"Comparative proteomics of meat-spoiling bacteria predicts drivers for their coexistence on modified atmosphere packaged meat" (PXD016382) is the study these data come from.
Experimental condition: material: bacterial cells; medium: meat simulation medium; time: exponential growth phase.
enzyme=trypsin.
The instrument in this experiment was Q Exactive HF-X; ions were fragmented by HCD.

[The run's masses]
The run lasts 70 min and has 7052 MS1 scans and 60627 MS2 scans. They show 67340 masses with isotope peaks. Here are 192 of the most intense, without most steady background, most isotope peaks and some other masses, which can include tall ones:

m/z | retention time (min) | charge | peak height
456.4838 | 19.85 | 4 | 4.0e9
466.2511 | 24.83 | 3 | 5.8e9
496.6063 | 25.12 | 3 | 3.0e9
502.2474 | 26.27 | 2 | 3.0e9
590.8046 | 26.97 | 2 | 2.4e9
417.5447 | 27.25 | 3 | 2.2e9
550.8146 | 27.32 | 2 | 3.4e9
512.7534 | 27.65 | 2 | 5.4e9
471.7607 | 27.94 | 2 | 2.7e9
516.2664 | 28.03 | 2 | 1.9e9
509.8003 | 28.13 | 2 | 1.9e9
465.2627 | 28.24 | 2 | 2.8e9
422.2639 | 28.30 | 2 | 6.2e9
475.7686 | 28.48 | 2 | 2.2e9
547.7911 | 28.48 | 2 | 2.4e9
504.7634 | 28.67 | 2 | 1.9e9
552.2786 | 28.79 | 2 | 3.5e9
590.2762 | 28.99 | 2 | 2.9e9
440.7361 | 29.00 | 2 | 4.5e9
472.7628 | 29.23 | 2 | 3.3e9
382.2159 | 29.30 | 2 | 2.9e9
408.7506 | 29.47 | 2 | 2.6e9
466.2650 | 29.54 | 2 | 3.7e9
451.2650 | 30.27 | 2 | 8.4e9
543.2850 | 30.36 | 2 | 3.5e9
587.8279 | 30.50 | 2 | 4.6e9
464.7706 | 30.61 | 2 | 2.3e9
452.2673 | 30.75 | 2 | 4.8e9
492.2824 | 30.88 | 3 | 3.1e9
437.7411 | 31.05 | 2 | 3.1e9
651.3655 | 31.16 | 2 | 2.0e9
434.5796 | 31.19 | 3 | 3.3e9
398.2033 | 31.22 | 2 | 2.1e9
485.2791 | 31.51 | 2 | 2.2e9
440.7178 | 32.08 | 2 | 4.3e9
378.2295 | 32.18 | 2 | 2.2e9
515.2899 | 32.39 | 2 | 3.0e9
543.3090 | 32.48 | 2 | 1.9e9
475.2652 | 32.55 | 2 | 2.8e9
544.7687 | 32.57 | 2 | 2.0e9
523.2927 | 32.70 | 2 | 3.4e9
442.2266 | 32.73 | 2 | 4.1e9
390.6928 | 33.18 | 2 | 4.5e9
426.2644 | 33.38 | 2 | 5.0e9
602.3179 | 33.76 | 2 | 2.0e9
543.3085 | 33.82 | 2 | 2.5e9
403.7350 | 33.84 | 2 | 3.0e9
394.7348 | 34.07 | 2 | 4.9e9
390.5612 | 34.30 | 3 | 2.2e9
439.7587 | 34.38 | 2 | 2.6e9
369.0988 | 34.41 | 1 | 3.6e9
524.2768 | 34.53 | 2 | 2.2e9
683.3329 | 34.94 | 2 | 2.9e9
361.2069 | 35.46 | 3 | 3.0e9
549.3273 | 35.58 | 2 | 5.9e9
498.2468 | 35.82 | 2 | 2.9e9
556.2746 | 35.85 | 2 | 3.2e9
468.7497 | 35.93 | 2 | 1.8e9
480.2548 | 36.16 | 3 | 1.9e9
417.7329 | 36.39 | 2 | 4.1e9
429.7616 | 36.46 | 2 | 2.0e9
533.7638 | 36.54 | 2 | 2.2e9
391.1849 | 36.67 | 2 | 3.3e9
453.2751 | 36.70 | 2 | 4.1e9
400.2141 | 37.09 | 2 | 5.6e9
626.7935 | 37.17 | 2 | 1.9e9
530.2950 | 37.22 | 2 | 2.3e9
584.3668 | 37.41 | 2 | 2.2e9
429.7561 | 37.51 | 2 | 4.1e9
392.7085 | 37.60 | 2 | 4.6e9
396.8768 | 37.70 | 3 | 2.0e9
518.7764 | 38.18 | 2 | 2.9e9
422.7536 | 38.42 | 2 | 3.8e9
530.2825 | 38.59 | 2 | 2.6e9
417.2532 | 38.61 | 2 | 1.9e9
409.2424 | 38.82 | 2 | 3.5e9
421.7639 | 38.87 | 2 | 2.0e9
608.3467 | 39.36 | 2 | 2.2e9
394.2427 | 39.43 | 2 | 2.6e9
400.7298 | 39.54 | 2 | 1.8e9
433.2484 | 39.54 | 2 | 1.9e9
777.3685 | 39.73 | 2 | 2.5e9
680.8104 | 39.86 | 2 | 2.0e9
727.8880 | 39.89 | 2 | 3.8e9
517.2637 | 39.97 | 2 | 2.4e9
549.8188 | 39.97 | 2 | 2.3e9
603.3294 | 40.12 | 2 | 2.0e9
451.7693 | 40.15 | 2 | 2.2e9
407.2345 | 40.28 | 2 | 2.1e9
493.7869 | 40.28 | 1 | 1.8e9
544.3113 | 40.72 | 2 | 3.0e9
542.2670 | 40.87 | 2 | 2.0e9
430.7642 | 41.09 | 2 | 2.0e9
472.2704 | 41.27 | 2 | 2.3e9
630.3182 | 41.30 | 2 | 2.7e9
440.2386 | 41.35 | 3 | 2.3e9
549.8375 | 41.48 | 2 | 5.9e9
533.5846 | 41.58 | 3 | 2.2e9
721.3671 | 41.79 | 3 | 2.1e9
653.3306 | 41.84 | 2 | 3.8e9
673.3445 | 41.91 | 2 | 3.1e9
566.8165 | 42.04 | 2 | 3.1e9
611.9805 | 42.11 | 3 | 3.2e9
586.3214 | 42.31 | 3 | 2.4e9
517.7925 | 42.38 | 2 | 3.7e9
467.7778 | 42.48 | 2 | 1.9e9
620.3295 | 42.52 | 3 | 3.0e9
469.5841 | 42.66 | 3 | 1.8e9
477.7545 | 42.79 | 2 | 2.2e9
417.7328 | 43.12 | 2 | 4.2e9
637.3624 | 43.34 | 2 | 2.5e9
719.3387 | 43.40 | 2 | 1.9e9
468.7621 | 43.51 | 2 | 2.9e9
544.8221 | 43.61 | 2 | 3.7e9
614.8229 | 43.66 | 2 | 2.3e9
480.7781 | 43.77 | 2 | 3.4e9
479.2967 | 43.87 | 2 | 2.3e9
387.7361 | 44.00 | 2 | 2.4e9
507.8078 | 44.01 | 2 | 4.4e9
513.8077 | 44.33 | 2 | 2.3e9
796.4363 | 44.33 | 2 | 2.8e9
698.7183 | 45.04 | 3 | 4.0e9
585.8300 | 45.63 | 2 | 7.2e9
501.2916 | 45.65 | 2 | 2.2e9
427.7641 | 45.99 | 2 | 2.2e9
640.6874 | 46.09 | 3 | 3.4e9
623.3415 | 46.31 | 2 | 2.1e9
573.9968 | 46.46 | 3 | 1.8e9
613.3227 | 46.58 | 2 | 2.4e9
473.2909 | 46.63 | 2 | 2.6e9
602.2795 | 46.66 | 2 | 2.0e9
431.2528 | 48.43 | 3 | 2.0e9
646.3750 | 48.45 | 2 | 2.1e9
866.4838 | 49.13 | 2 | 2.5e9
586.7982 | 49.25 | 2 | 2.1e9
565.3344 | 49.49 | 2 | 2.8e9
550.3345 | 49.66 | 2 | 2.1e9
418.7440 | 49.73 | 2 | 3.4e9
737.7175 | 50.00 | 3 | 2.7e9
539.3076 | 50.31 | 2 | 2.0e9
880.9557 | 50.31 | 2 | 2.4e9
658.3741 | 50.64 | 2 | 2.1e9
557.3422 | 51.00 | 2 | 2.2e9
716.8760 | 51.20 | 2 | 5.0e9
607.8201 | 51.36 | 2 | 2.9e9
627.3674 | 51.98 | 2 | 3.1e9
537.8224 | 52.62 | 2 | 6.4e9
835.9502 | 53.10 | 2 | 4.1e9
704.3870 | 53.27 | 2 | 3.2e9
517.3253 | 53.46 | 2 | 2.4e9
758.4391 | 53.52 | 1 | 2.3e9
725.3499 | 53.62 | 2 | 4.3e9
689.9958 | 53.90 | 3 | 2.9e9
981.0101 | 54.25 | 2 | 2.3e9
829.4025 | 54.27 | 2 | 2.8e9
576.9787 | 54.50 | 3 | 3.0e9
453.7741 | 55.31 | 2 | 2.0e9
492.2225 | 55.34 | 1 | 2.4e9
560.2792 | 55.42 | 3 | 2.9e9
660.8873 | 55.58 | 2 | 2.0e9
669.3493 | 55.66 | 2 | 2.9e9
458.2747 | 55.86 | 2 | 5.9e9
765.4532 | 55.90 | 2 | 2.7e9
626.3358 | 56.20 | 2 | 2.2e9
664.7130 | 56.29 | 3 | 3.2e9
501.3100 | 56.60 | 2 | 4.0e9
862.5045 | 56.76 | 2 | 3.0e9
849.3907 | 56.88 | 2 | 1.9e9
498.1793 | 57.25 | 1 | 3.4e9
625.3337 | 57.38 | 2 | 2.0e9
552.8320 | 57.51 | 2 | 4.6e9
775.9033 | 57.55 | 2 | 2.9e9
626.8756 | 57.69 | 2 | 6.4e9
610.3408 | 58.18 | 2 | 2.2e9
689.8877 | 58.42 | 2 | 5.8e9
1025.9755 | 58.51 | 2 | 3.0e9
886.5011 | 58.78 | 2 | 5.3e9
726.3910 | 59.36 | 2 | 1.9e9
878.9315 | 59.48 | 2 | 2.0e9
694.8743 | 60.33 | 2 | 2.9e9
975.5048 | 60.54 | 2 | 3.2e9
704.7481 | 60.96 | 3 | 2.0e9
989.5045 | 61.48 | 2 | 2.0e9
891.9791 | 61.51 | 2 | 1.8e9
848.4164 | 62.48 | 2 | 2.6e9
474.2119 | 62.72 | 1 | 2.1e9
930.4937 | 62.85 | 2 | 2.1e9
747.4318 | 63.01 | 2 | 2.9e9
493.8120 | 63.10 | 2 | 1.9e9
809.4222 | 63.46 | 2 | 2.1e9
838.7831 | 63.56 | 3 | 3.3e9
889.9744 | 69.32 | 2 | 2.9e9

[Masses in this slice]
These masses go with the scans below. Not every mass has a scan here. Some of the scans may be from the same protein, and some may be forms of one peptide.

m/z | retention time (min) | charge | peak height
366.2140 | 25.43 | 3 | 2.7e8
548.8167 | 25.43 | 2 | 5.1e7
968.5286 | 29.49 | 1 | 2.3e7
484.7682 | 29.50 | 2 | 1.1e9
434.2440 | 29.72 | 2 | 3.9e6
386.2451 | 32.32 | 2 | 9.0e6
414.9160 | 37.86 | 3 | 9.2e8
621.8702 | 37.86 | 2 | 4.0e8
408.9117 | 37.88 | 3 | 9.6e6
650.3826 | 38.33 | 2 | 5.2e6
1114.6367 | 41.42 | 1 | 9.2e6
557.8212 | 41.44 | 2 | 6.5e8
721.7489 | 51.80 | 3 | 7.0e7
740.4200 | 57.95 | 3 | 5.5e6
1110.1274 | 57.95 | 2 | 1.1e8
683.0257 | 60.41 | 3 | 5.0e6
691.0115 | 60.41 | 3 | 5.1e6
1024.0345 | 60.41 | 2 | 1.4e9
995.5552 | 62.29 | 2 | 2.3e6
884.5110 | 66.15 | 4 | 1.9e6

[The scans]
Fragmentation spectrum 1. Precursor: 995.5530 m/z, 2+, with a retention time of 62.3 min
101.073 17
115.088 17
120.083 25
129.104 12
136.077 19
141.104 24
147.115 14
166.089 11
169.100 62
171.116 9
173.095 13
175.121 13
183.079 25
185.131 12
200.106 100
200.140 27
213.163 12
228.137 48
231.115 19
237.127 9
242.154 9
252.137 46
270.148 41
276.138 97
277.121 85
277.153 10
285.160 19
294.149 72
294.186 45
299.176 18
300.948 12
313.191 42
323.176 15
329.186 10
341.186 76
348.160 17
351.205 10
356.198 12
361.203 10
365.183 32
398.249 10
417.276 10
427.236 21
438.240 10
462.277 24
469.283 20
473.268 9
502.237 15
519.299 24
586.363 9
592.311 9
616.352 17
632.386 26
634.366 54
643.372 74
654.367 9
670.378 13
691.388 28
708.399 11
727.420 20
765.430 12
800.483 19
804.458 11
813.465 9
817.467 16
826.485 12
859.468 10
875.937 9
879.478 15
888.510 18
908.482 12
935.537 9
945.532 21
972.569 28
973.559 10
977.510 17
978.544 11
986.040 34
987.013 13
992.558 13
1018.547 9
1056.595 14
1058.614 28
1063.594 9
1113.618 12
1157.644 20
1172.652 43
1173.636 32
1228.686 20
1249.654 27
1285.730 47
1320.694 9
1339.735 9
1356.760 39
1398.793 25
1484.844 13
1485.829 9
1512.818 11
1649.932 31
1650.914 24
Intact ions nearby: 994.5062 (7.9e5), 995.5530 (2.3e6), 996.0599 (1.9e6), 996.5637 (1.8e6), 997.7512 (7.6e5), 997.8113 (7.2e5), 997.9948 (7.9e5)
Interpretation: ATPAPPVGPALGQAGINIAQF
Match probability: 0.99
From: Large ribosomal subunit protein uL11 (rplK, A0AB35G1E5)
Labelled peaks:
166.089,y1
294.149,y2
365.183,y3
592.311,y5
1018.547,y10
1356.760,y14
1649.932,y17
173.095,b2
270.148,b3
341.186,b4
438.240,b5
634.366,b7
691.388,b8
859.468,b10
972.569,b11
1157.644,b13
1228.686,b14
1398.793,b16
1512.818,b17
276.138,y2-H2O
277.121,y2-NH3
348.160,y3-NH3
1339.735,y14-NH3
252.137,b3-H2O
323.176,b4-H2O
616.352,b7-H2O
242.154,a3
313.191,a4
1484.844,a17
285.160,int GIN
294.186,int PPV
299.176,int LGQ
351.205,int PPVG
356.198,int AGIN
427.236,int NIAQ
462.277,int PAPPV
519.299,int PAPPVG
101.073,imm(Q)
120.083,imm(F)

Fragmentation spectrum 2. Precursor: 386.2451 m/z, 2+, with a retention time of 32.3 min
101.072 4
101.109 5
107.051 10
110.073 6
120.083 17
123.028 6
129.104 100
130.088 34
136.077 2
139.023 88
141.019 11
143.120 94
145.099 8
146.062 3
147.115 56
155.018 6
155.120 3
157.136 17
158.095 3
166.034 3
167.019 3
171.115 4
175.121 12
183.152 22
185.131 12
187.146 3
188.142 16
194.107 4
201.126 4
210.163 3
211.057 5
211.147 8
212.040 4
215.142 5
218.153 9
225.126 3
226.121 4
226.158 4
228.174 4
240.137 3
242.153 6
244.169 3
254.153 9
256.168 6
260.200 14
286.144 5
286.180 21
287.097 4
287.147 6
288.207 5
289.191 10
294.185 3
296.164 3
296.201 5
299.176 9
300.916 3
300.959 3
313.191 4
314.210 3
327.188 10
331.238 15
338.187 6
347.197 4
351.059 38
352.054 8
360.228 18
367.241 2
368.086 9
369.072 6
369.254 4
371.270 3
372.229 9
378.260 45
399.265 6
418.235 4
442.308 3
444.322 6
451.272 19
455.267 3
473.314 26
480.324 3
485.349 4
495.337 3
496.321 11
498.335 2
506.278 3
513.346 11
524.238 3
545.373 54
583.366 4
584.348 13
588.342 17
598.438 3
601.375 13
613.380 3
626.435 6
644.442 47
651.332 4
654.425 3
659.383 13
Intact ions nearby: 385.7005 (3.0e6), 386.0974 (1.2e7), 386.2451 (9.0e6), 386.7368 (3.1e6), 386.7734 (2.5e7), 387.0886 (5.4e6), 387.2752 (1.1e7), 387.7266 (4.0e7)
Interpretation: [+57.0215]-LQIAAAK
Match probability: 0.90
From: Large ribosomal subunit protein uL11 (rplK, A0AB35G1E5)
Labelled peaks:
147.115,y1
218.153,y2
289.191,y3
360.228,y4
473.314,y5
601.375,y6
171.115,b1
299.176,b2
129.104,y1-H2O
130.088,y1-NH3
201.126,y2-NH3
584.348,y6-NH3
143.120,a1
256.168,int IAA
313.191,int QIA
101.072,imm(Q)
101.109,imm(K)

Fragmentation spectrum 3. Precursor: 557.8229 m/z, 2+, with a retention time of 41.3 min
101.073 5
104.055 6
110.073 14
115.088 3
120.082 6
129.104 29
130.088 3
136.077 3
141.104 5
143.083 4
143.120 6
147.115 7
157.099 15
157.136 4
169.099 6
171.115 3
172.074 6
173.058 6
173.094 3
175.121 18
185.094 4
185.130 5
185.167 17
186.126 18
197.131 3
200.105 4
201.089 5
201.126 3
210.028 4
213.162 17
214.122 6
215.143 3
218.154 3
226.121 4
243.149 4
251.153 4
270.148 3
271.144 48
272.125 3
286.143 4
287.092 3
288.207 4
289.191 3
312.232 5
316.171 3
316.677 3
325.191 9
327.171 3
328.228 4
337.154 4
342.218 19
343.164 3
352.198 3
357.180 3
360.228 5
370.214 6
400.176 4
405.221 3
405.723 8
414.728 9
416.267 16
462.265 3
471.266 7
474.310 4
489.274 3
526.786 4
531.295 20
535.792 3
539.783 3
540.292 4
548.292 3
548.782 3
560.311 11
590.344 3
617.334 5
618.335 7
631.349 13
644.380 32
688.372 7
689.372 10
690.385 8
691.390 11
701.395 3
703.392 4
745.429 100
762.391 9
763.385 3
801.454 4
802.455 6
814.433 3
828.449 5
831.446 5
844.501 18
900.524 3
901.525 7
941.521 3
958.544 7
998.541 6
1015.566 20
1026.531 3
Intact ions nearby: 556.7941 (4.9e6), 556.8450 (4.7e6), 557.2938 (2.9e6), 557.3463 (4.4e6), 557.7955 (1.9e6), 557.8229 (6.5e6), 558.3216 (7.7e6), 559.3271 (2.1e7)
Interpretation: VGNVTLDQIR
Match probability: 0.99
From: Large ribosomal subunit protein uL11 (rplK, A0AB35G1E5)
Labelled peaks:
175.121,y1
288.207,y2
416.267,y3
531.295,y4
644.380,y5
745.429,y6
844.501,y7
958.544,y8
1015.566,y9
157.099,b2
271.144,b3
370.214,b4
471.266,b5
941.521,y8-NH3
998.541,y9-NH3
129.104,a2
243.149,a3
342.218,a4
172.074,int GN
186.126,int NV-CO
197.131,int TL-H2O
201.126,int VT
214.122,int NV
215.143,int TL
357.180,int LDQ
101.073,imm(Q)

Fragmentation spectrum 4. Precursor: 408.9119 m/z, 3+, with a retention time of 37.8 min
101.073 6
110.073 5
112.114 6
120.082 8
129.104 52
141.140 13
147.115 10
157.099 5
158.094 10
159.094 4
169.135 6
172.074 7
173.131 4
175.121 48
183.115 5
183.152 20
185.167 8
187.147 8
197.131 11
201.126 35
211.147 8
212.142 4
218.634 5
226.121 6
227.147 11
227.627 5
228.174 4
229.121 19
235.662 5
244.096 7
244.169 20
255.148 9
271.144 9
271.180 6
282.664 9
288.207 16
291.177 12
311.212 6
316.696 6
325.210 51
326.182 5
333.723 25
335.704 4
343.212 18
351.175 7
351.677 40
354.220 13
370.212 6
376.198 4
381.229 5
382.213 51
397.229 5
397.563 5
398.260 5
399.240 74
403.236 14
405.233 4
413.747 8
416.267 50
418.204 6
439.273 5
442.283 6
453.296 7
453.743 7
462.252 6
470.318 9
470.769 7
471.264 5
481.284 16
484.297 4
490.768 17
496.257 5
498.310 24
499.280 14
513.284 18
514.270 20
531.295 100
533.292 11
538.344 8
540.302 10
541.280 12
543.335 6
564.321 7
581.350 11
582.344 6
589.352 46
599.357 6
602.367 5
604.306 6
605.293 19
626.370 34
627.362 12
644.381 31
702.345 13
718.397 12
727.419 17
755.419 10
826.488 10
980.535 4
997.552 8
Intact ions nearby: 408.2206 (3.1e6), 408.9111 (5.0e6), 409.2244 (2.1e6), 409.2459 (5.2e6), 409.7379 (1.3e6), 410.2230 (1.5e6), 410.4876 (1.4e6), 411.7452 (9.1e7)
Compared with scan 3, this peptide measures about 110.08 Da heavier. The peaks in common include that scan's y1, y2, y3, y4 and y5. Moved by the same mass: scan 3's b5 to 581.350 (b6 here).
Interpretation: KVGNVT[-18.0106]LDQIR
Match probability: 0.85
From: Large ribosomal subunit protein uL11 (rplK, A0AB35G1E5)
Labelled peaks:
175.121,y1
288.207,y2
416.267,y3
531.295,y4
644.381,y5
727.419,y6
826.488,y7
413.747,y7++
470.769,y8++
997.552,y9
499.280,y9++
228.174,b2
399.240,b4
498.310,b5
581.350,b6
291.177,b6++
405.233,b8++
158.094,y1-NH3
271.180,y2-NH3
513.284,y4-H2O
514.270,y4-NH3
626.370,y5-H2O
462.252,y8-NH3++
980.535,y9-NH3
490.768,y9-NH3++
540.302,y10-NH3++
211.147,b2-NH3
381.229,b4-H2O
382.213,b4-NH3
481.284,b5-NH3
564.321,b6-NH3
282.664,b6-NH3++
470.318,a5
403.236,precursor-NH3+++
129.104,int VG-CO
157.099,int VG
169.135,int T[-18.0106]L-CO
172.074,int GN
183.115,int VT[-18.0106]
197.131,int T[-18.0106]L
201.126,int LD-CO
229.121,int LD
244.096,int DQ
271.144,int VGN
370.212,int VGNV
101.073,imm(Q)

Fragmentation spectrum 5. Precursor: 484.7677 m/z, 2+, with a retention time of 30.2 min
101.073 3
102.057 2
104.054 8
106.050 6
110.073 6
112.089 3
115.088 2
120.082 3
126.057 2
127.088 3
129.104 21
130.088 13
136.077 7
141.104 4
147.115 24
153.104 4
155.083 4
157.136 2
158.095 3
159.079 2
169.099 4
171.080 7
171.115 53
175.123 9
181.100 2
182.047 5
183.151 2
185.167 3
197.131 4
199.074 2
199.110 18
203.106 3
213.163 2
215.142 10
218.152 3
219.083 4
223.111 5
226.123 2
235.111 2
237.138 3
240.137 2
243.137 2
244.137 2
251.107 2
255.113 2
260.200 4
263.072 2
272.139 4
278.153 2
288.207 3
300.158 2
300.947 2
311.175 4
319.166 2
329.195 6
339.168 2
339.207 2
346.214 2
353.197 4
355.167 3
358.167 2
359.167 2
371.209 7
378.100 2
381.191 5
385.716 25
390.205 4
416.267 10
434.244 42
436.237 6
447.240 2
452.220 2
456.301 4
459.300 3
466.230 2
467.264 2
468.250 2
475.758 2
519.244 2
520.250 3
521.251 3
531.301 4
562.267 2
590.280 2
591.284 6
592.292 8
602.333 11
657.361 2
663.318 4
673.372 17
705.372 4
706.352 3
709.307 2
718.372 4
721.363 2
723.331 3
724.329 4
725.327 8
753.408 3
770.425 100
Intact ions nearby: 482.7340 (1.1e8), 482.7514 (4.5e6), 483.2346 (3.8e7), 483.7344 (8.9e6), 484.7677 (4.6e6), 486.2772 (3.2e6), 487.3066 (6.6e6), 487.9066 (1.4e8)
Interpretation: TPPAADQLR
Match probability: 0.99
From: Large ribosomal subunit protein uL11 (rplK, A0AB35G1E5)
Labelled peaks:
175.123,y1
288.207,y2
416.267,y3
531.301,y4
602.333,y5
673.372,y6
770.425,y7
385.716,y7++
434.244,y8++
199.110,b2
158.095,y1-NH3
181.100,b2-H2O
278.153,b3-H2O
663.318,b7-H2O
171.115,a2
475.758,precursor-H2O++
141.104,int PA-CO
169.099,int PA
240.137,int PAA
355.167,int PAAD
452.220,int PPAAD
101.073,imm(Q)
112.089,imm(R-NH3)

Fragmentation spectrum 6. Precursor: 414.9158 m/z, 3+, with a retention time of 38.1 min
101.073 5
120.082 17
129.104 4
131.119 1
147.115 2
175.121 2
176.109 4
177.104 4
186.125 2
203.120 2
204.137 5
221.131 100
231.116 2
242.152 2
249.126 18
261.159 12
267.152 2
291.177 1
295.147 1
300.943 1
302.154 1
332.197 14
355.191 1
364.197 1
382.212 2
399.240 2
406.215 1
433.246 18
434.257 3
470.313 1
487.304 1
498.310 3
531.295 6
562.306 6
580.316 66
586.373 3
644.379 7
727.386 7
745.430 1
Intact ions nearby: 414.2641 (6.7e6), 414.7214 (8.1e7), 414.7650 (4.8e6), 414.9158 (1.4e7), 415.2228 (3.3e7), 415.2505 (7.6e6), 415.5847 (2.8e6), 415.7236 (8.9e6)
Against scan 4, this peptide measures about 18.01 Da heavier. The peaks in common include that scan's b4, b5, y1, y4 and y5. Shifted by that mass: scan 4's y6 to 745.430.
Interpretation: KVGNVTLDQIR
Match probability: 0.90
From: Large ribosomal subunit protein uL11 (rplK, A0AB35G1E5)
Labelled peaks:
175.121,y1
531.295,y4
644.379,y5
745.430,y6
399.240,b4
498.310,b5
382.212,b4-NH3
291.177,b6-H2O++
470.313,a5
101.073,imm(Q)

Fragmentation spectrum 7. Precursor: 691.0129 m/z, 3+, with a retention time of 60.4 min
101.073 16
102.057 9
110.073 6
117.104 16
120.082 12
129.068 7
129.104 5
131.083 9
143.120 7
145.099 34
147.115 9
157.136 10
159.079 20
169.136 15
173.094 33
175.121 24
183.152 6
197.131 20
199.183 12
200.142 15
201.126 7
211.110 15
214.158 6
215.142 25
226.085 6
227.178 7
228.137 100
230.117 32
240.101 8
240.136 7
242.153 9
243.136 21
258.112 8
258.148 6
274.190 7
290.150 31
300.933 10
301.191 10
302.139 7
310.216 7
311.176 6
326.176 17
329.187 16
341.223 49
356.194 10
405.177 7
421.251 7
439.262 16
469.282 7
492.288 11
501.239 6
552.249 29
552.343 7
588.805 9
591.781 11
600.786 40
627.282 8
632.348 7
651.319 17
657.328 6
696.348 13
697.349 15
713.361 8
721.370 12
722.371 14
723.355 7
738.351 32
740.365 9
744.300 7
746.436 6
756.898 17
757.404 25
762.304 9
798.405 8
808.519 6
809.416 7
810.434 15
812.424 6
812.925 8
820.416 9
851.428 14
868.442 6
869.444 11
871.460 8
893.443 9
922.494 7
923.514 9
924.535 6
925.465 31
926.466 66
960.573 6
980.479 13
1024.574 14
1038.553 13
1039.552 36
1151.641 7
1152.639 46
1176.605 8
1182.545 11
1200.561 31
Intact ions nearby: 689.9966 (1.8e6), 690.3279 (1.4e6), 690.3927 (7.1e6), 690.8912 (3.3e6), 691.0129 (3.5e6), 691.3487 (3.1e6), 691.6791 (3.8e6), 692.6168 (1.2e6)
Interpretation: TAEQAGSIIPVEISVFDDR with an aluminium ion in place of three protons (+23.958 Da) (unlocalised)
Match probability: 0.90
From: Large ribosomal subunit protein uL11 (rplK, A0AB35G1E5)
Labelled peaks:
175.121,y1
290.150,y2
405.177,y3
552.249,y4
651.319,y5
738.351,y6
1200.561,y10
600.786,y10++
657.328,y11++
173.094,b2
302.139,b3
501.239,b5
871.460,b9
1182.545,y10-H2O
591.781,y10-H2O++
627.282,b7-H2O
740.365,b8-H2O
145.099,a2
240.136,int GSI-H2O
258.148,int GSI
310.216,int IPV
329.187,int AGSI
101.073,imm(Q)
102.057,imm(E)
120.082,imm(F)

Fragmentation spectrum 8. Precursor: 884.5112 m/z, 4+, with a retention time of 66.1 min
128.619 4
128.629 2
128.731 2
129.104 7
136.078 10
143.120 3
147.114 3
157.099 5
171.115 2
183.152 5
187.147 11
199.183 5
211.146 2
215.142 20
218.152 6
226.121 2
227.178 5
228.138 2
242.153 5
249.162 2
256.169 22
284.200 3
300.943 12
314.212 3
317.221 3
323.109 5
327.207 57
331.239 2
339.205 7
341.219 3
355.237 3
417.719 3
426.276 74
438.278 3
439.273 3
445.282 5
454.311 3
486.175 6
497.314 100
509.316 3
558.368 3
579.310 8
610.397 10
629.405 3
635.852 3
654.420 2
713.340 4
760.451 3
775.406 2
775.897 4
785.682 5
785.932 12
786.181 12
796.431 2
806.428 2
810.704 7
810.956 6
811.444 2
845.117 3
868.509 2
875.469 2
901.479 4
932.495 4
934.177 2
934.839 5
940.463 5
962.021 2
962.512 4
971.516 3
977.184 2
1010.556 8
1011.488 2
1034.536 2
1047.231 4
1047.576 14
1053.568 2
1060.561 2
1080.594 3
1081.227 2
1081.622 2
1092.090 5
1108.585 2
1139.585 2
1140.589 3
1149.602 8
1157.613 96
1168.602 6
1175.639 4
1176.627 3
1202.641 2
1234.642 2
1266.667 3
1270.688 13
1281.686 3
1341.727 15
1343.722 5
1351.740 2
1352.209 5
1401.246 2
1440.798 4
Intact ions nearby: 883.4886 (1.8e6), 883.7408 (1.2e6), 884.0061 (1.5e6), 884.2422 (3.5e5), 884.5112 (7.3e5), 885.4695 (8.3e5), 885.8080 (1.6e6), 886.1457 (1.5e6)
Interpretation: no reliable match

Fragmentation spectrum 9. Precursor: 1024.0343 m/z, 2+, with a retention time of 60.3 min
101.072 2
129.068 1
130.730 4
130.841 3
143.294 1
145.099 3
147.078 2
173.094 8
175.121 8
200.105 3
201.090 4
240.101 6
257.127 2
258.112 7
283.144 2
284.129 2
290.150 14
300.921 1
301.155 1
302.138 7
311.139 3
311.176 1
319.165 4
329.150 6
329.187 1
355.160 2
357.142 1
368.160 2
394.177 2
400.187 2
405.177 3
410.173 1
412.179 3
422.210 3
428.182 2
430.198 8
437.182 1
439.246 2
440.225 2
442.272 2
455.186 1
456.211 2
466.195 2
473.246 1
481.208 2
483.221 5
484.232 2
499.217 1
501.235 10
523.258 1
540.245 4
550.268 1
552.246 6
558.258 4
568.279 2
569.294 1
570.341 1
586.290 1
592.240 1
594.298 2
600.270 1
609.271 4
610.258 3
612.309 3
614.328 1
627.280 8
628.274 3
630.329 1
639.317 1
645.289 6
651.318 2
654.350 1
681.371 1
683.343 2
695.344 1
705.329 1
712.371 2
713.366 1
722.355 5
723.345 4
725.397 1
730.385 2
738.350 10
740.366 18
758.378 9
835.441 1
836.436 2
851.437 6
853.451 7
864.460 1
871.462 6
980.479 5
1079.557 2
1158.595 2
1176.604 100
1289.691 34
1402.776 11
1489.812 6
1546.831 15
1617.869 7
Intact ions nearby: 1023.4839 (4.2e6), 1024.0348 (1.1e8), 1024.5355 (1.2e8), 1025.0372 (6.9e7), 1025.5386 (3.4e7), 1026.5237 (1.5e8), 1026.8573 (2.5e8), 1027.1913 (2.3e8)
Compared with scan 7, the neutral mass is about 23.96 Da lighter. Recurring here: scan 7's b5, b9, y1, y2, y3, y4, y5 and y6. Moved by the same mass: that scan's y10 to 1176.604.
Interpretation: TAEQAGSIIPVEISVFDDR
Match probability: 0.99
From: Large ribosomal subunit protein uL11 (rplK, A0AB35G1E5)
Labelled peaks:
175.121,y1
290.150,y2
405.177,y3
552.246,y4
651.318,y5
738.350,y6
851.437,y7
980.479,y8
1079.557,y9
1176.604,y10
1289.691,y11
1402.776,y12
1489.812,y13
1546.831,y14
1617.869,y15
173.094,b2
302.138,b3
430.198,b4
501.235,b5
558.258,b6
645.289,b7
758.378,b8
871.462,b9
1158.595,y10-H2O
864.460,y16-H2O++
284.129,b3-H2O
483.221,b5-H2O
540.245,b6-H2O
627.280,b7-H2O
740.366,b8-H2O
853.451,b9-H2O
145.099,a2
730.385,a8
129.068,int AG
200.105,int QA
201.090,int AE
240.101,int EQ-H2O
257.127,int QAG
258.112,int EQ
311.139,int AEQ-H2O
329.150,int AEQ
329.187,int AGSI
400.187,int AEQA
101.072,imm(Q)

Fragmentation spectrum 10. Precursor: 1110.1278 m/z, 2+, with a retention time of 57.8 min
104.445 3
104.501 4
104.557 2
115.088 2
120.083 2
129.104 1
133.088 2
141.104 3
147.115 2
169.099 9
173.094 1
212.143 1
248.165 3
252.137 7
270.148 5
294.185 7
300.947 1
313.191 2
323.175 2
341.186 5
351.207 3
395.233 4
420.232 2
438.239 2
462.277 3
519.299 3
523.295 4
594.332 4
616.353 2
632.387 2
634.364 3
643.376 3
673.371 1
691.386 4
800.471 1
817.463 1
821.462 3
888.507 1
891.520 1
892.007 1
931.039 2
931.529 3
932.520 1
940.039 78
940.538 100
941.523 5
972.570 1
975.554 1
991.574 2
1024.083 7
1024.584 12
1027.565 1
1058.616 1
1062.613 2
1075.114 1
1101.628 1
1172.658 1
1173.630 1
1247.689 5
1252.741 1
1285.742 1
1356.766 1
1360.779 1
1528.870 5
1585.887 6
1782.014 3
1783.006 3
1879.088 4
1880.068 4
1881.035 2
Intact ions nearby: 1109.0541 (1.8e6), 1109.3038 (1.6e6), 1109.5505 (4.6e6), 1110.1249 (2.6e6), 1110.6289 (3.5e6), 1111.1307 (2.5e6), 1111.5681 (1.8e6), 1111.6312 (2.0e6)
Against scan 1, this peptide measures about 229.15 Da heavier. The peaks in common include scan 1's b2, b3, b4, b5, b7, b8 and b11. Moved by the same mass: that scan's y1 to 395.233 (y3 here), y2 to 523.295 (y4 here), y3 to 594.332 (y5 here), y5 to 821.462 (y7 here), y10 to 1247.689 (y12 here).
Interpretation: ATPAPPVGPALGQAGINIAQFTK
Match probability: 0.99
From: Large ribosomal subunit protein uL11 (rplK, A0AB35G1E5)
Labelled peaks:
147.115,y1
248.165,y2
395.233,y3
523.295,y4
594.332,y5
821.462,y7
991.574,y9
1062.613,y10
1247.689,y12
1360.779,y13
1528.870,y15
1585.887,y16
1782.014,y18
940.039,y19++
975.554,y20++
1024.083,y21++
173.094,b2
270.148,b3
341.186,b4
438.239,b5
634.364,b7
691.386,b8
972.570,b11
129.104,y1-H2O
1172.658,y11-H2O
1173.630,y11-NH3
931.039,y19-H2O++
931.529,y19-NH3++
252.137,b3-H2O
323.175,b4-H2O
420.232,b5-H2O
616.353,b7-H2O
673.371,b8-H2O
313.191,a4
141.104,int PA-CO
169.099,int PA
294.185,int PPV
351.207,int PPVG
462.277,int PAPPV
519.299,int PAPPVG
120.083,imm(F)
940.538,y19++ iso1
1024.584,y21++ iso1
1783.006,y18 iso1

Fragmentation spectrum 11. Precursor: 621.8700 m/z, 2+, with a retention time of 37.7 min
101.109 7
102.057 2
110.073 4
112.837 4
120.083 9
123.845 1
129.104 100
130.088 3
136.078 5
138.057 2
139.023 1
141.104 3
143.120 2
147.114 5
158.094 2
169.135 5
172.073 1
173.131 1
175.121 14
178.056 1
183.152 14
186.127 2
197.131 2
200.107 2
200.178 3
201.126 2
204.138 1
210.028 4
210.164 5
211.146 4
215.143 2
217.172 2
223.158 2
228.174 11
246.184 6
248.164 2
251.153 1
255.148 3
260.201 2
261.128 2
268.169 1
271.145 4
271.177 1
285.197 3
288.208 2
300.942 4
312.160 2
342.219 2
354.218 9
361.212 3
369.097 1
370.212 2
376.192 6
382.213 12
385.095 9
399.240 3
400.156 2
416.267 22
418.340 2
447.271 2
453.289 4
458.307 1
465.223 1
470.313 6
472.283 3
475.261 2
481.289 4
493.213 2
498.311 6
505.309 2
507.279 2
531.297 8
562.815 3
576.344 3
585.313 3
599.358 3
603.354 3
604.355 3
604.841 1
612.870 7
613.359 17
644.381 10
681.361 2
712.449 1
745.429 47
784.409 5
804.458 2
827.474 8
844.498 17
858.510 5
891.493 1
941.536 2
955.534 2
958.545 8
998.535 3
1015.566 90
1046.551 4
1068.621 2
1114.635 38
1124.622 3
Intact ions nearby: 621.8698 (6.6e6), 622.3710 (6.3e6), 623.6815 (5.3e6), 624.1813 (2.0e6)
The same neutral mass as scan 6, in a different charge state and at about the same time. Recurring here: scan 6's b4, b5, y1, y4, y5 and y6.
Interpretation: KVGNVTLDQIR
Match probability: 0.99
From: Large ribosomal subunit protein uL11 (rplK, A0AB35G1E5)
Labelled peaks:
175.121,y1
288.208,y2
416.267,y3
531.297,y4
644.381,y5
745.429,y6
844.498,y7
958.545,y8
1015.566,y9
1114.635,y10
228.174,b2
285.197,b3
399.240,b4
498.311,b5
599.358,b6
712.449,b7
827.474,b8
955.534,b9
1068.621,b10
158.094,y1-NH3
271.177,y2-NH3
998.535,y9-NH3
210.164,b2-H2O
211.146,b2-NH3
268.169,b3-NH3
382.213,b4-NH3
481.289,b5-NH3
101.109,a1
200.178,a2
470.313,a5
612.870,precursor-H2O++
613.359,precursor-NH3++
172.073,int GN
173.131,int VT-CO
197.131,int TL-H2O
201.126,int VT
215.143,int TL
271.145,int VGN
370.212,int VGNV

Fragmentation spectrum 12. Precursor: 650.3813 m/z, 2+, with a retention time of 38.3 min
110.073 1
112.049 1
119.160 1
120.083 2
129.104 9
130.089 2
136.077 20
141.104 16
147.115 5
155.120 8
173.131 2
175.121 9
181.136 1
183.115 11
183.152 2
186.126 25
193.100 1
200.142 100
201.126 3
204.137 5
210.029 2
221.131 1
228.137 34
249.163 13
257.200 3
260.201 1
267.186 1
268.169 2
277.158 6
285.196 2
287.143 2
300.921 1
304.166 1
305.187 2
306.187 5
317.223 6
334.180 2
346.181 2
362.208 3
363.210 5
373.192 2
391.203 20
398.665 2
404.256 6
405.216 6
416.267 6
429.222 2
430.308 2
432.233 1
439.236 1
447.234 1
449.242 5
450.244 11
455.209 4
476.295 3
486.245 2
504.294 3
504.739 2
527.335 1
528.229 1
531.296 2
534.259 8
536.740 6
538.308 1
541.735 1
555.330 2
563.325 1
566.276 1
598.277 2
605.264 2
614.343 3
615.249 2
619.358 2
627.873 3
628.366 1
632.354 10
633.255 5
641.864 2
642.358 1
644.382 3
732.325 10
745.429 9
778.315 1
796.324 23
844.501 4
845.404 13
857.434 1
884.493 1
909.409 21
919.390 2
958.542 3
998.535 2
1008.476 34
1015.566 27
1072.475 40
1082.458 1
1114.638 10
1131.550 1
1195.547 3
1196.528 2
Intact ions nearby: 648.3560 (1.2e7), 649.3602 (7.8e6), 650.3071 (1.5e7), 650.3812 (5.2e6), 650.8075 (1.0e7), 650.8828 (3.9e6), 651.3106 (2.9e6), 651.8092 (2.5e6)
Relative to scan 6, the neutral mass is about 57.02 Da heavier. The peaks in common include scan 6's y1, y4, y5 and y6. Moved by the same mass: scan 6's b5 to 555.330.
Interpretation: K[+57.0215]VGNVTLDQIR
Match probability: 0.55
Alternatives: [+57.0215]-KVGNVTLDQIR [0.35]
The site of the modification is ambiguous.
From: Large ribosomal subunit protein uL11 (rplK, A0AB35G1E5)
Labelled peaks (first sequence):
175.121,y1
416.267,y3
531.296,y4
644.382,y5
745.429,y6
844.501,y7
958.542,y8
1015.566,y9
1114.638,y10
285.196,b2
555.330,b5
884.493,b8
563.325,b10++
998.535,y9-NH3
267.186,b2-H2O
268.169,b2-NH3
439.236,b4-NH3
538.308,b5-NH3
257.200,a2
527.335,a5
641.864,precursor-NH3++

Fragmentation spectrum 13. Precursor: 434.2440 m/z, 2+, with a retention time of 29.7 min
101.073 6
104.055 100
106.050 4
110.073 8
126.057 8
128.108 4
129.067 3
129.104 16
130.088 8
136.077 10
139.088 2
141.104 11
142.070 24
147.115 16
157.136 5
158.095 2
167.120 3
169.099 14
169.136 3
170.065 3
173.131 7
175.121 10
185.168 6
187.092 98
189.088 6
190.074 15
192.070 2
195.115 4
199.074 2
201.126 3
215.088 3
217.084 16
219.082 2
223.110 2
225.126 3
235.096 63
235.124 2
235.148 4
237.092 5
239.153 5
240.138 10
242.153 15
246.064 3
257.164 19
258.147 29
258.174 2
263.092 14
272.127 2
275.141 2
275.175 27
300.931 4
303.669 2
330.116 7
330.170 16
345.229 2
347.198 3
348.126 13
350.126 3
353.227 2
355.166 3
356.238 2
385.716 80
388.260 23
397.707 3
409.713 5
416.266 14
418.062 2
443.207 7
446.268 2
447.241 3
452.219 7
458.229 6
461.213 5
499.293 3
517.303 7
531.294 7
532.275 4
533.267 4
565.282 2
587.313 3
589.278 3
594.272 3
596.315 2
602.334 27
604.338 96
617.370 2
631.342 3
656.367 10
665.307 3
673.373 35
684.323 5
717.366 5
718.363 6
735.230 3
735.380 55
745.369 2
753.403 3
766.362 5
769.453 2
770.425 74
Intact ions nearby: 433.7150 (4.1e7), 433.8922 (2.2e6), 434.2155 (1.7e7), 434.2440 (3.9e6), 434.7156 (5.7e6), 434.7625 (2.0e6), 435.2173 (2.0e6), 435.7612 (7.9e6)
Against scan 5, this peptide measures about 101.05 Da lighter. Recurring here: scan 5's y1, y3, y4, y5, y6, y7 and y7++.
Interpretation: PPAADQLR
Match probability: 0.99
From: Large ribosomal subunit protein uL11 (rplK, A0AB35G1E5)
Labelled peaks:
175.121,y1
416.266,y3
531.294,y4
602.334,y5
673.373,y6
770.425,y7
385.716,y7++
195.115,b2
452.219,b5
158.095,y1-NH3
753.403,y7-NH3
167.120,a2
240.138,int PAA
355.166,int PAAD
596.315,int PAADQL
101.073,imm(Q)

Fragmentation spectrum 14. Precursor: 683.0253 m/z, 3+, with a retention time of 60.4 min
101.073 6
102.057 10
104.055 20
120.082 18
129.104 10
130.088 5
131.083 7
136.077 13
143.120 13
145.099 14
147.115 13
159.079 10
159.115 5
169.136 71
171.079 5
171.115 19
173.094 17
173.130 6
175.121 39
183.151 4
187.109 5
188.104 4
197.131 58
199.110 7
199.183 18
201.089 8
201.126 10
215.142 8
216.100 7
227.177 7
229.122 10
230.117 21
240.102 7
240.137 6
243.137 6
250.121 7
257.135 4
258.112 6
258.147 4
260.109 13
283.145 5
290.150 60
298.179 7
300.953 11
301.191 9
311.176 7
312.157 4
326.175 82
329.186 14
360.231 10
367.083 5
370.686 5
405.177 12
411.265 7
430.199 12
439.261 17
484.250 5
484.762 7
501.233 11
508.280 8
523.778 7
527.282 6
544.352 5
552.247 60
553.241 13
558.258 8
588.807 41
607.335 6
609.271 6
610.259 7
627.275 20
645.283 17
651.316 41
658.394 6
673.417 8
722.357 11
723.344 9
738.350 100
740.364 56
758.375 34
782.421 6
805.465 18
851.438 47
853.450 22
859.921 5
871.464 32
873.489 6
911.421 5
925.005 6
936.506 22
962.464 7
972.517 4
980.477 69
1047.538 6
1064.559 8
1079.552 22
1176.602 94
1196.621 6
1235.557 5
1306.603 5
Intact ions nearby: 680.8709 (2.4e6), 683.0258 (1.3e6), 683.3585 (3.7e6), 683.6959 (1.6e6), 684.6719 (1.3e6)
Same neutral mass as scan 9, at another charge and at about the same time. Recurring here: that scan's y3, y4, y5, y6, y7, y8, y9 and y10.
Interpretation: TAEQAGSIIPVEISVFDDR
Match probability: 0.99
From: Large ribosomal subunit protein uL11 (rplK, A0AB35G1E5)
Labelled peaks:
175.121,y1
290.150,y2
405.177,y3
552.247,y4
651.316,y5
738.350,y6
851.438,y7
980.477,y8
1079.552,y9
1176.602,y10
588.807,y10++
173.094,b2
430.199,b4
501.233,b5
558.258,b6
645.283,b7
758.375,b8
871.464,b9
1196.621,b12
962.464,y8-H2O
627.275,b7-H2O
740.364,b8-H2O
853.450,b9-H2O
145.099,a2
159.115,int SV-CO
169.136,int PV-CO
173.130,int SI-CO
187.109,int SV
197.131,int PV
199.183,int II-CO
201.089,int AE
201.126,int SI
215.142,int EI-CO
216.100,int AGS
227.177,int II
229.122,int VE
230.117,int EQ-CO
240.102,int EQ-H2O
240.137,int GSI-H2O
243.137,int EI
258.112,int EQ
258.147,int GSI
326.175,int PVE
329.186,int AGSI
411.265,int SIIP
439.261,int IPVE
101.073,imm(Q)
102.057,imm(E)
120.082,imm(F)

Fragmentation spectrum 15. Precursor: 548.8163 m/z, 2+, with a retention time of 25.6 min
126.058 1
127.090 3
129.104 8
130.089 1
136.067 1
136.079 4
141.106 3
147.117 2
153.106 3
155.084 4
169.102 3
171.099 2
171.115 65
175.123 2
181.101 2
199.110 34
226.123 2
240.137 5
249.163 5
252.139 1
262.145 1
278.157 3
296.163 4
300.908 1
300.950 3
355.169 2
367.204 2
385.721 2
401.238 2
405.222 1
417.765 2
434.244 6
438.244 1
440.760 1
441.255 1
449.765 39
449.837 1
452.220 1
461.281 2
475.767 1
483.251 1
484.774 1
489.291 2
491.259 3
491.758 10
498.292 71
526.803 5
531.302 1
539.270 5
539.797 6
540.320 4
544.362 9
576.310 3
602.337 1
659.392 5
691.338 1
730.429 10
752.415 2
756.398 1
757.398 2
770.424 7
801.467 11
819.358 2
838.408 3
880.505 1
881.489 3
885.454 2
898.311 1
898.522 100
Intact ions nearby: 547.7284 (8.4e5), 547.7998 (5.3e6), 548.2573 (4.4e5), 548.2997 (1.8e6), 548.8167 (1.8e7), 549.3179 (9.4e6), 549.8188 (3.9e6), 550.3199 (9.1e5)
Relative to scan 5, this peptide measures about 128.10 Da heavier. Shared peaks include scan 5's b2. Shifted by that mass: that scan's y3 to 544.362 (y4 here), y4 to 659.392 (y5 here), y5 to 730.429 (y6 here), y6 to 801.467 (y7 here), y7 to 898.522 (y8 here).
Interpretation: TPPAADQLRK
Match probability: 0.99
From: Large ribosomal subunit protein uL11 (rplK, A0AB35G1E5)
Labelled peaks:
147.117,y1
544.362,y4
659.392,y5
730.429,y6
801.467,y7
401.238,y7++
898.522,y8
449.765,y8++
498.292,y9++
199.110,b2
296.163,b3
367.204,b4
438.244,b5
475.767,b9++
129.104,y1-H2O
130.089,y1-NH3
880.505,y8-H2O
881.489,y8-NH3
440.760,y8-H2O++
441.255,y8-NH3++
489.291,y9-H2O++
181.101,b2-H2O
278.157,b3-H2O
171.115,a2
240.137,int PAA
355.169,int PAAD
452.220,int PPAAD

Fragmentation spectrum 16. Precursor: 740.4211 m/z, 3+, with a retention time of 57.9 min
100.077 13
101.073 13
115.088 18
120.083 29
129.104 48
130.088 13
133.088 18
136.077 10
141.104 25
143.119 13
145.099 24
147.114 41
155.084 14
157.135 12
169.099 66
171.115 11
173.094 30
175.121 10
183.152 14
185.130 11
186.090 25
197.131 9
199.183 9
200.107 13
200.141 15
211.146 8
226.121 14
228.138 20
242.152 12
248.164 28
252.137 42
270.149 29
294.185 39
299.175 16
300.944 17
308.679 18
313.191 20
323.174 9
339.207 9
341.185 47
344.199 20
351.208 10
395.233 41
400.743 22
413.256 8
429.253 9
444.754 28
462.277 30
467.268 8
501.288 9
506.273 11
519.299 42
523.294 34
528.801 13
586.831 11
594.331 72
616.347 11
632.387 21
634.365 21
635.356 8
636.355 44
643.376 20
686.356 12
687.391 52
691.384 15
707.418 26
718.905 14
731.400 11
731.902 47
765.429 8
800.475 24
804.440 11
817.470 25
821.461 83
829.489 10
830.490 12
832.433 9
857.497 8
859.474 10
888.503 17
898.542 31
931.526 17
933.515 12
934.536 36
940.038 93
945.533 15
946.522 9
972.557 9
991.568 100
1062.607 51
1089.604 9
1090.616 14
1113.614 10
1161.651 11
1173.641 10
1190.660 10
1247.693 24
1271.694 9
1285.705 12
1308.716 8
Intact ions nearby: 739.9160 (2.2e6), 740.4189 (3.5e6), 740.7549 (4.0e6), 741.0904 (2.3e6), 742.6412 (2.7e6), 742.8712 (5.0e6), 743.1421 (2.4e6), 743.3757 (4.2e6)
The same neutral mass as scan 10, at another charge and at about the same time. The peaks in common include that scan's y3, y4, y5, y7, y9, y10, y12 and y19++.
Interpretation: ATPAPPVGPALGQAGINIAQFTK
Match probability: 0.99
From: Large ribosomal subunit protein uL11 (rplK, A0AB35G1E5)
Labelled peaks:
147.114,y1
248.164,y2
395.233,y3
523.294,y4
594.331,y5
707.418,y6
821.461,y7
934.536,y8
991.568,y9
1062.607,y10
1190.660,y11
1247.693,y12
940.038,y19++
173.094,b2
270.149,b3
341.185,b4
634.365,b7
691.384,b8
859.474,b10
972.557,b11
1285.705,b15
129.104,y1-H2O
130.088,y1-NH3
506.273,y4-NH3
804.440,y7-NH3
1173.641,y11-NH3
586.831,y11-H2O++
931.526,y19-NH3++
155.084,b2-H2O
252.137,b3-H2O
323.174,b4-H2O
616.347,b7-H2O
145.099,a2
242.152,a3
313.191,a4
141.104,int PA-CO
143.119,int LG-CO
157.135,int AL-CO
169.099,int PA
171.115,int LG
185.130,int AL
186.090,int GQ
197.131,int PV
200.107,int QA
200.141,int IN-CO
226.121,int GPA
228.138,int IN
294.185,int PPV
299.175,int LGQ
339.207,int GPAL
351.208,int PPVG
462.277,int PAPPV
467.268,int PALGQ
519.299,int PAPPVG
101.073,imm(Q)
120.083,imm(F)

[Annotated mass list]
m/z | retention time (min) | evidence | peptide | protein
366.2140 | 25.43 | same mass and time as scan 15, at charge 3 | TPPAADQLRK | rplK
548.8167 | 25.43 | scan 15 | TPPAADQLRK | rplK
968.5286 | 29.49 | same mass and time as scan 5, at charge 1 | TPPAADQLR | rplK
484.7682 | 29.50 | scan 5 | TPPAADQLR | rplK
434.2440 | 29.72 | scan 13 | PPAADQLR | rplK
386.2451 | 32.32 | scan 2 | [+57.0215]-LQIAAAK | rplK
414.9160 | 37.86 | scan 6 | KVGNVTLDQIR | rplK
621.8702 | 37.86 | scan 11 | KVGNVTLDQIR | rplK
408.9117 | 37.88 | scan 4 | KVGNVT[-18.0106]LDQIR | rplK
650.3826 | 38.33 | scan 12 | K[+57.0215]VGNVTLDQIR (site uncertain) | rplK
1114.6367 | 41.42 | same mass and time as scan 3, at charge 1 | VGNVTLDQIR | rplK
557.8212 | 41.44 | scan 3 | VGNVTLDQIR | rplK
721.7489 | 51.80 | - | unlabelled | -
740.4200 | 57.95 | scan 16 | ATPAPPVGPALGQAGINIAQFTK | rplK
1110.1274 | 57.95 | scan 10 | ATPAPPVGPALGQAGINIAQFTK | rplK
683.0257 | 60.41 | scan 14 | TAEQAGSIIPVEISVFDDR | rplK
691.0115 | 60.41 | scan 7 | TAEQAGSIIPVEISVFDDR, carrying an aluminium ion in place of three protons (+23.958 Da) at an undetermined site | rplK
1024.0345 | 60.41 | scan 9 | TAEQAGSIIPVEISVFDDR | rplK
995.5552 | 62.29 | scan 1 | ATPAPPVGPALGQAGINIAQF | rplK
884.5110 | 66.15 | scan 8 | unlabelled | -

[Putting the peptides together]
- Scans 1, 2, 3, 4, 5, 6, 7, 9, 10, 11, 12, 13, 14, 15 and 16: 9 peptides of Large ribosomal subunit protein uL11 (rplK, A0AB35G1E5). These scans cover residues 11-40, 46-64, 72-81 and 94-104 of its 154 residues.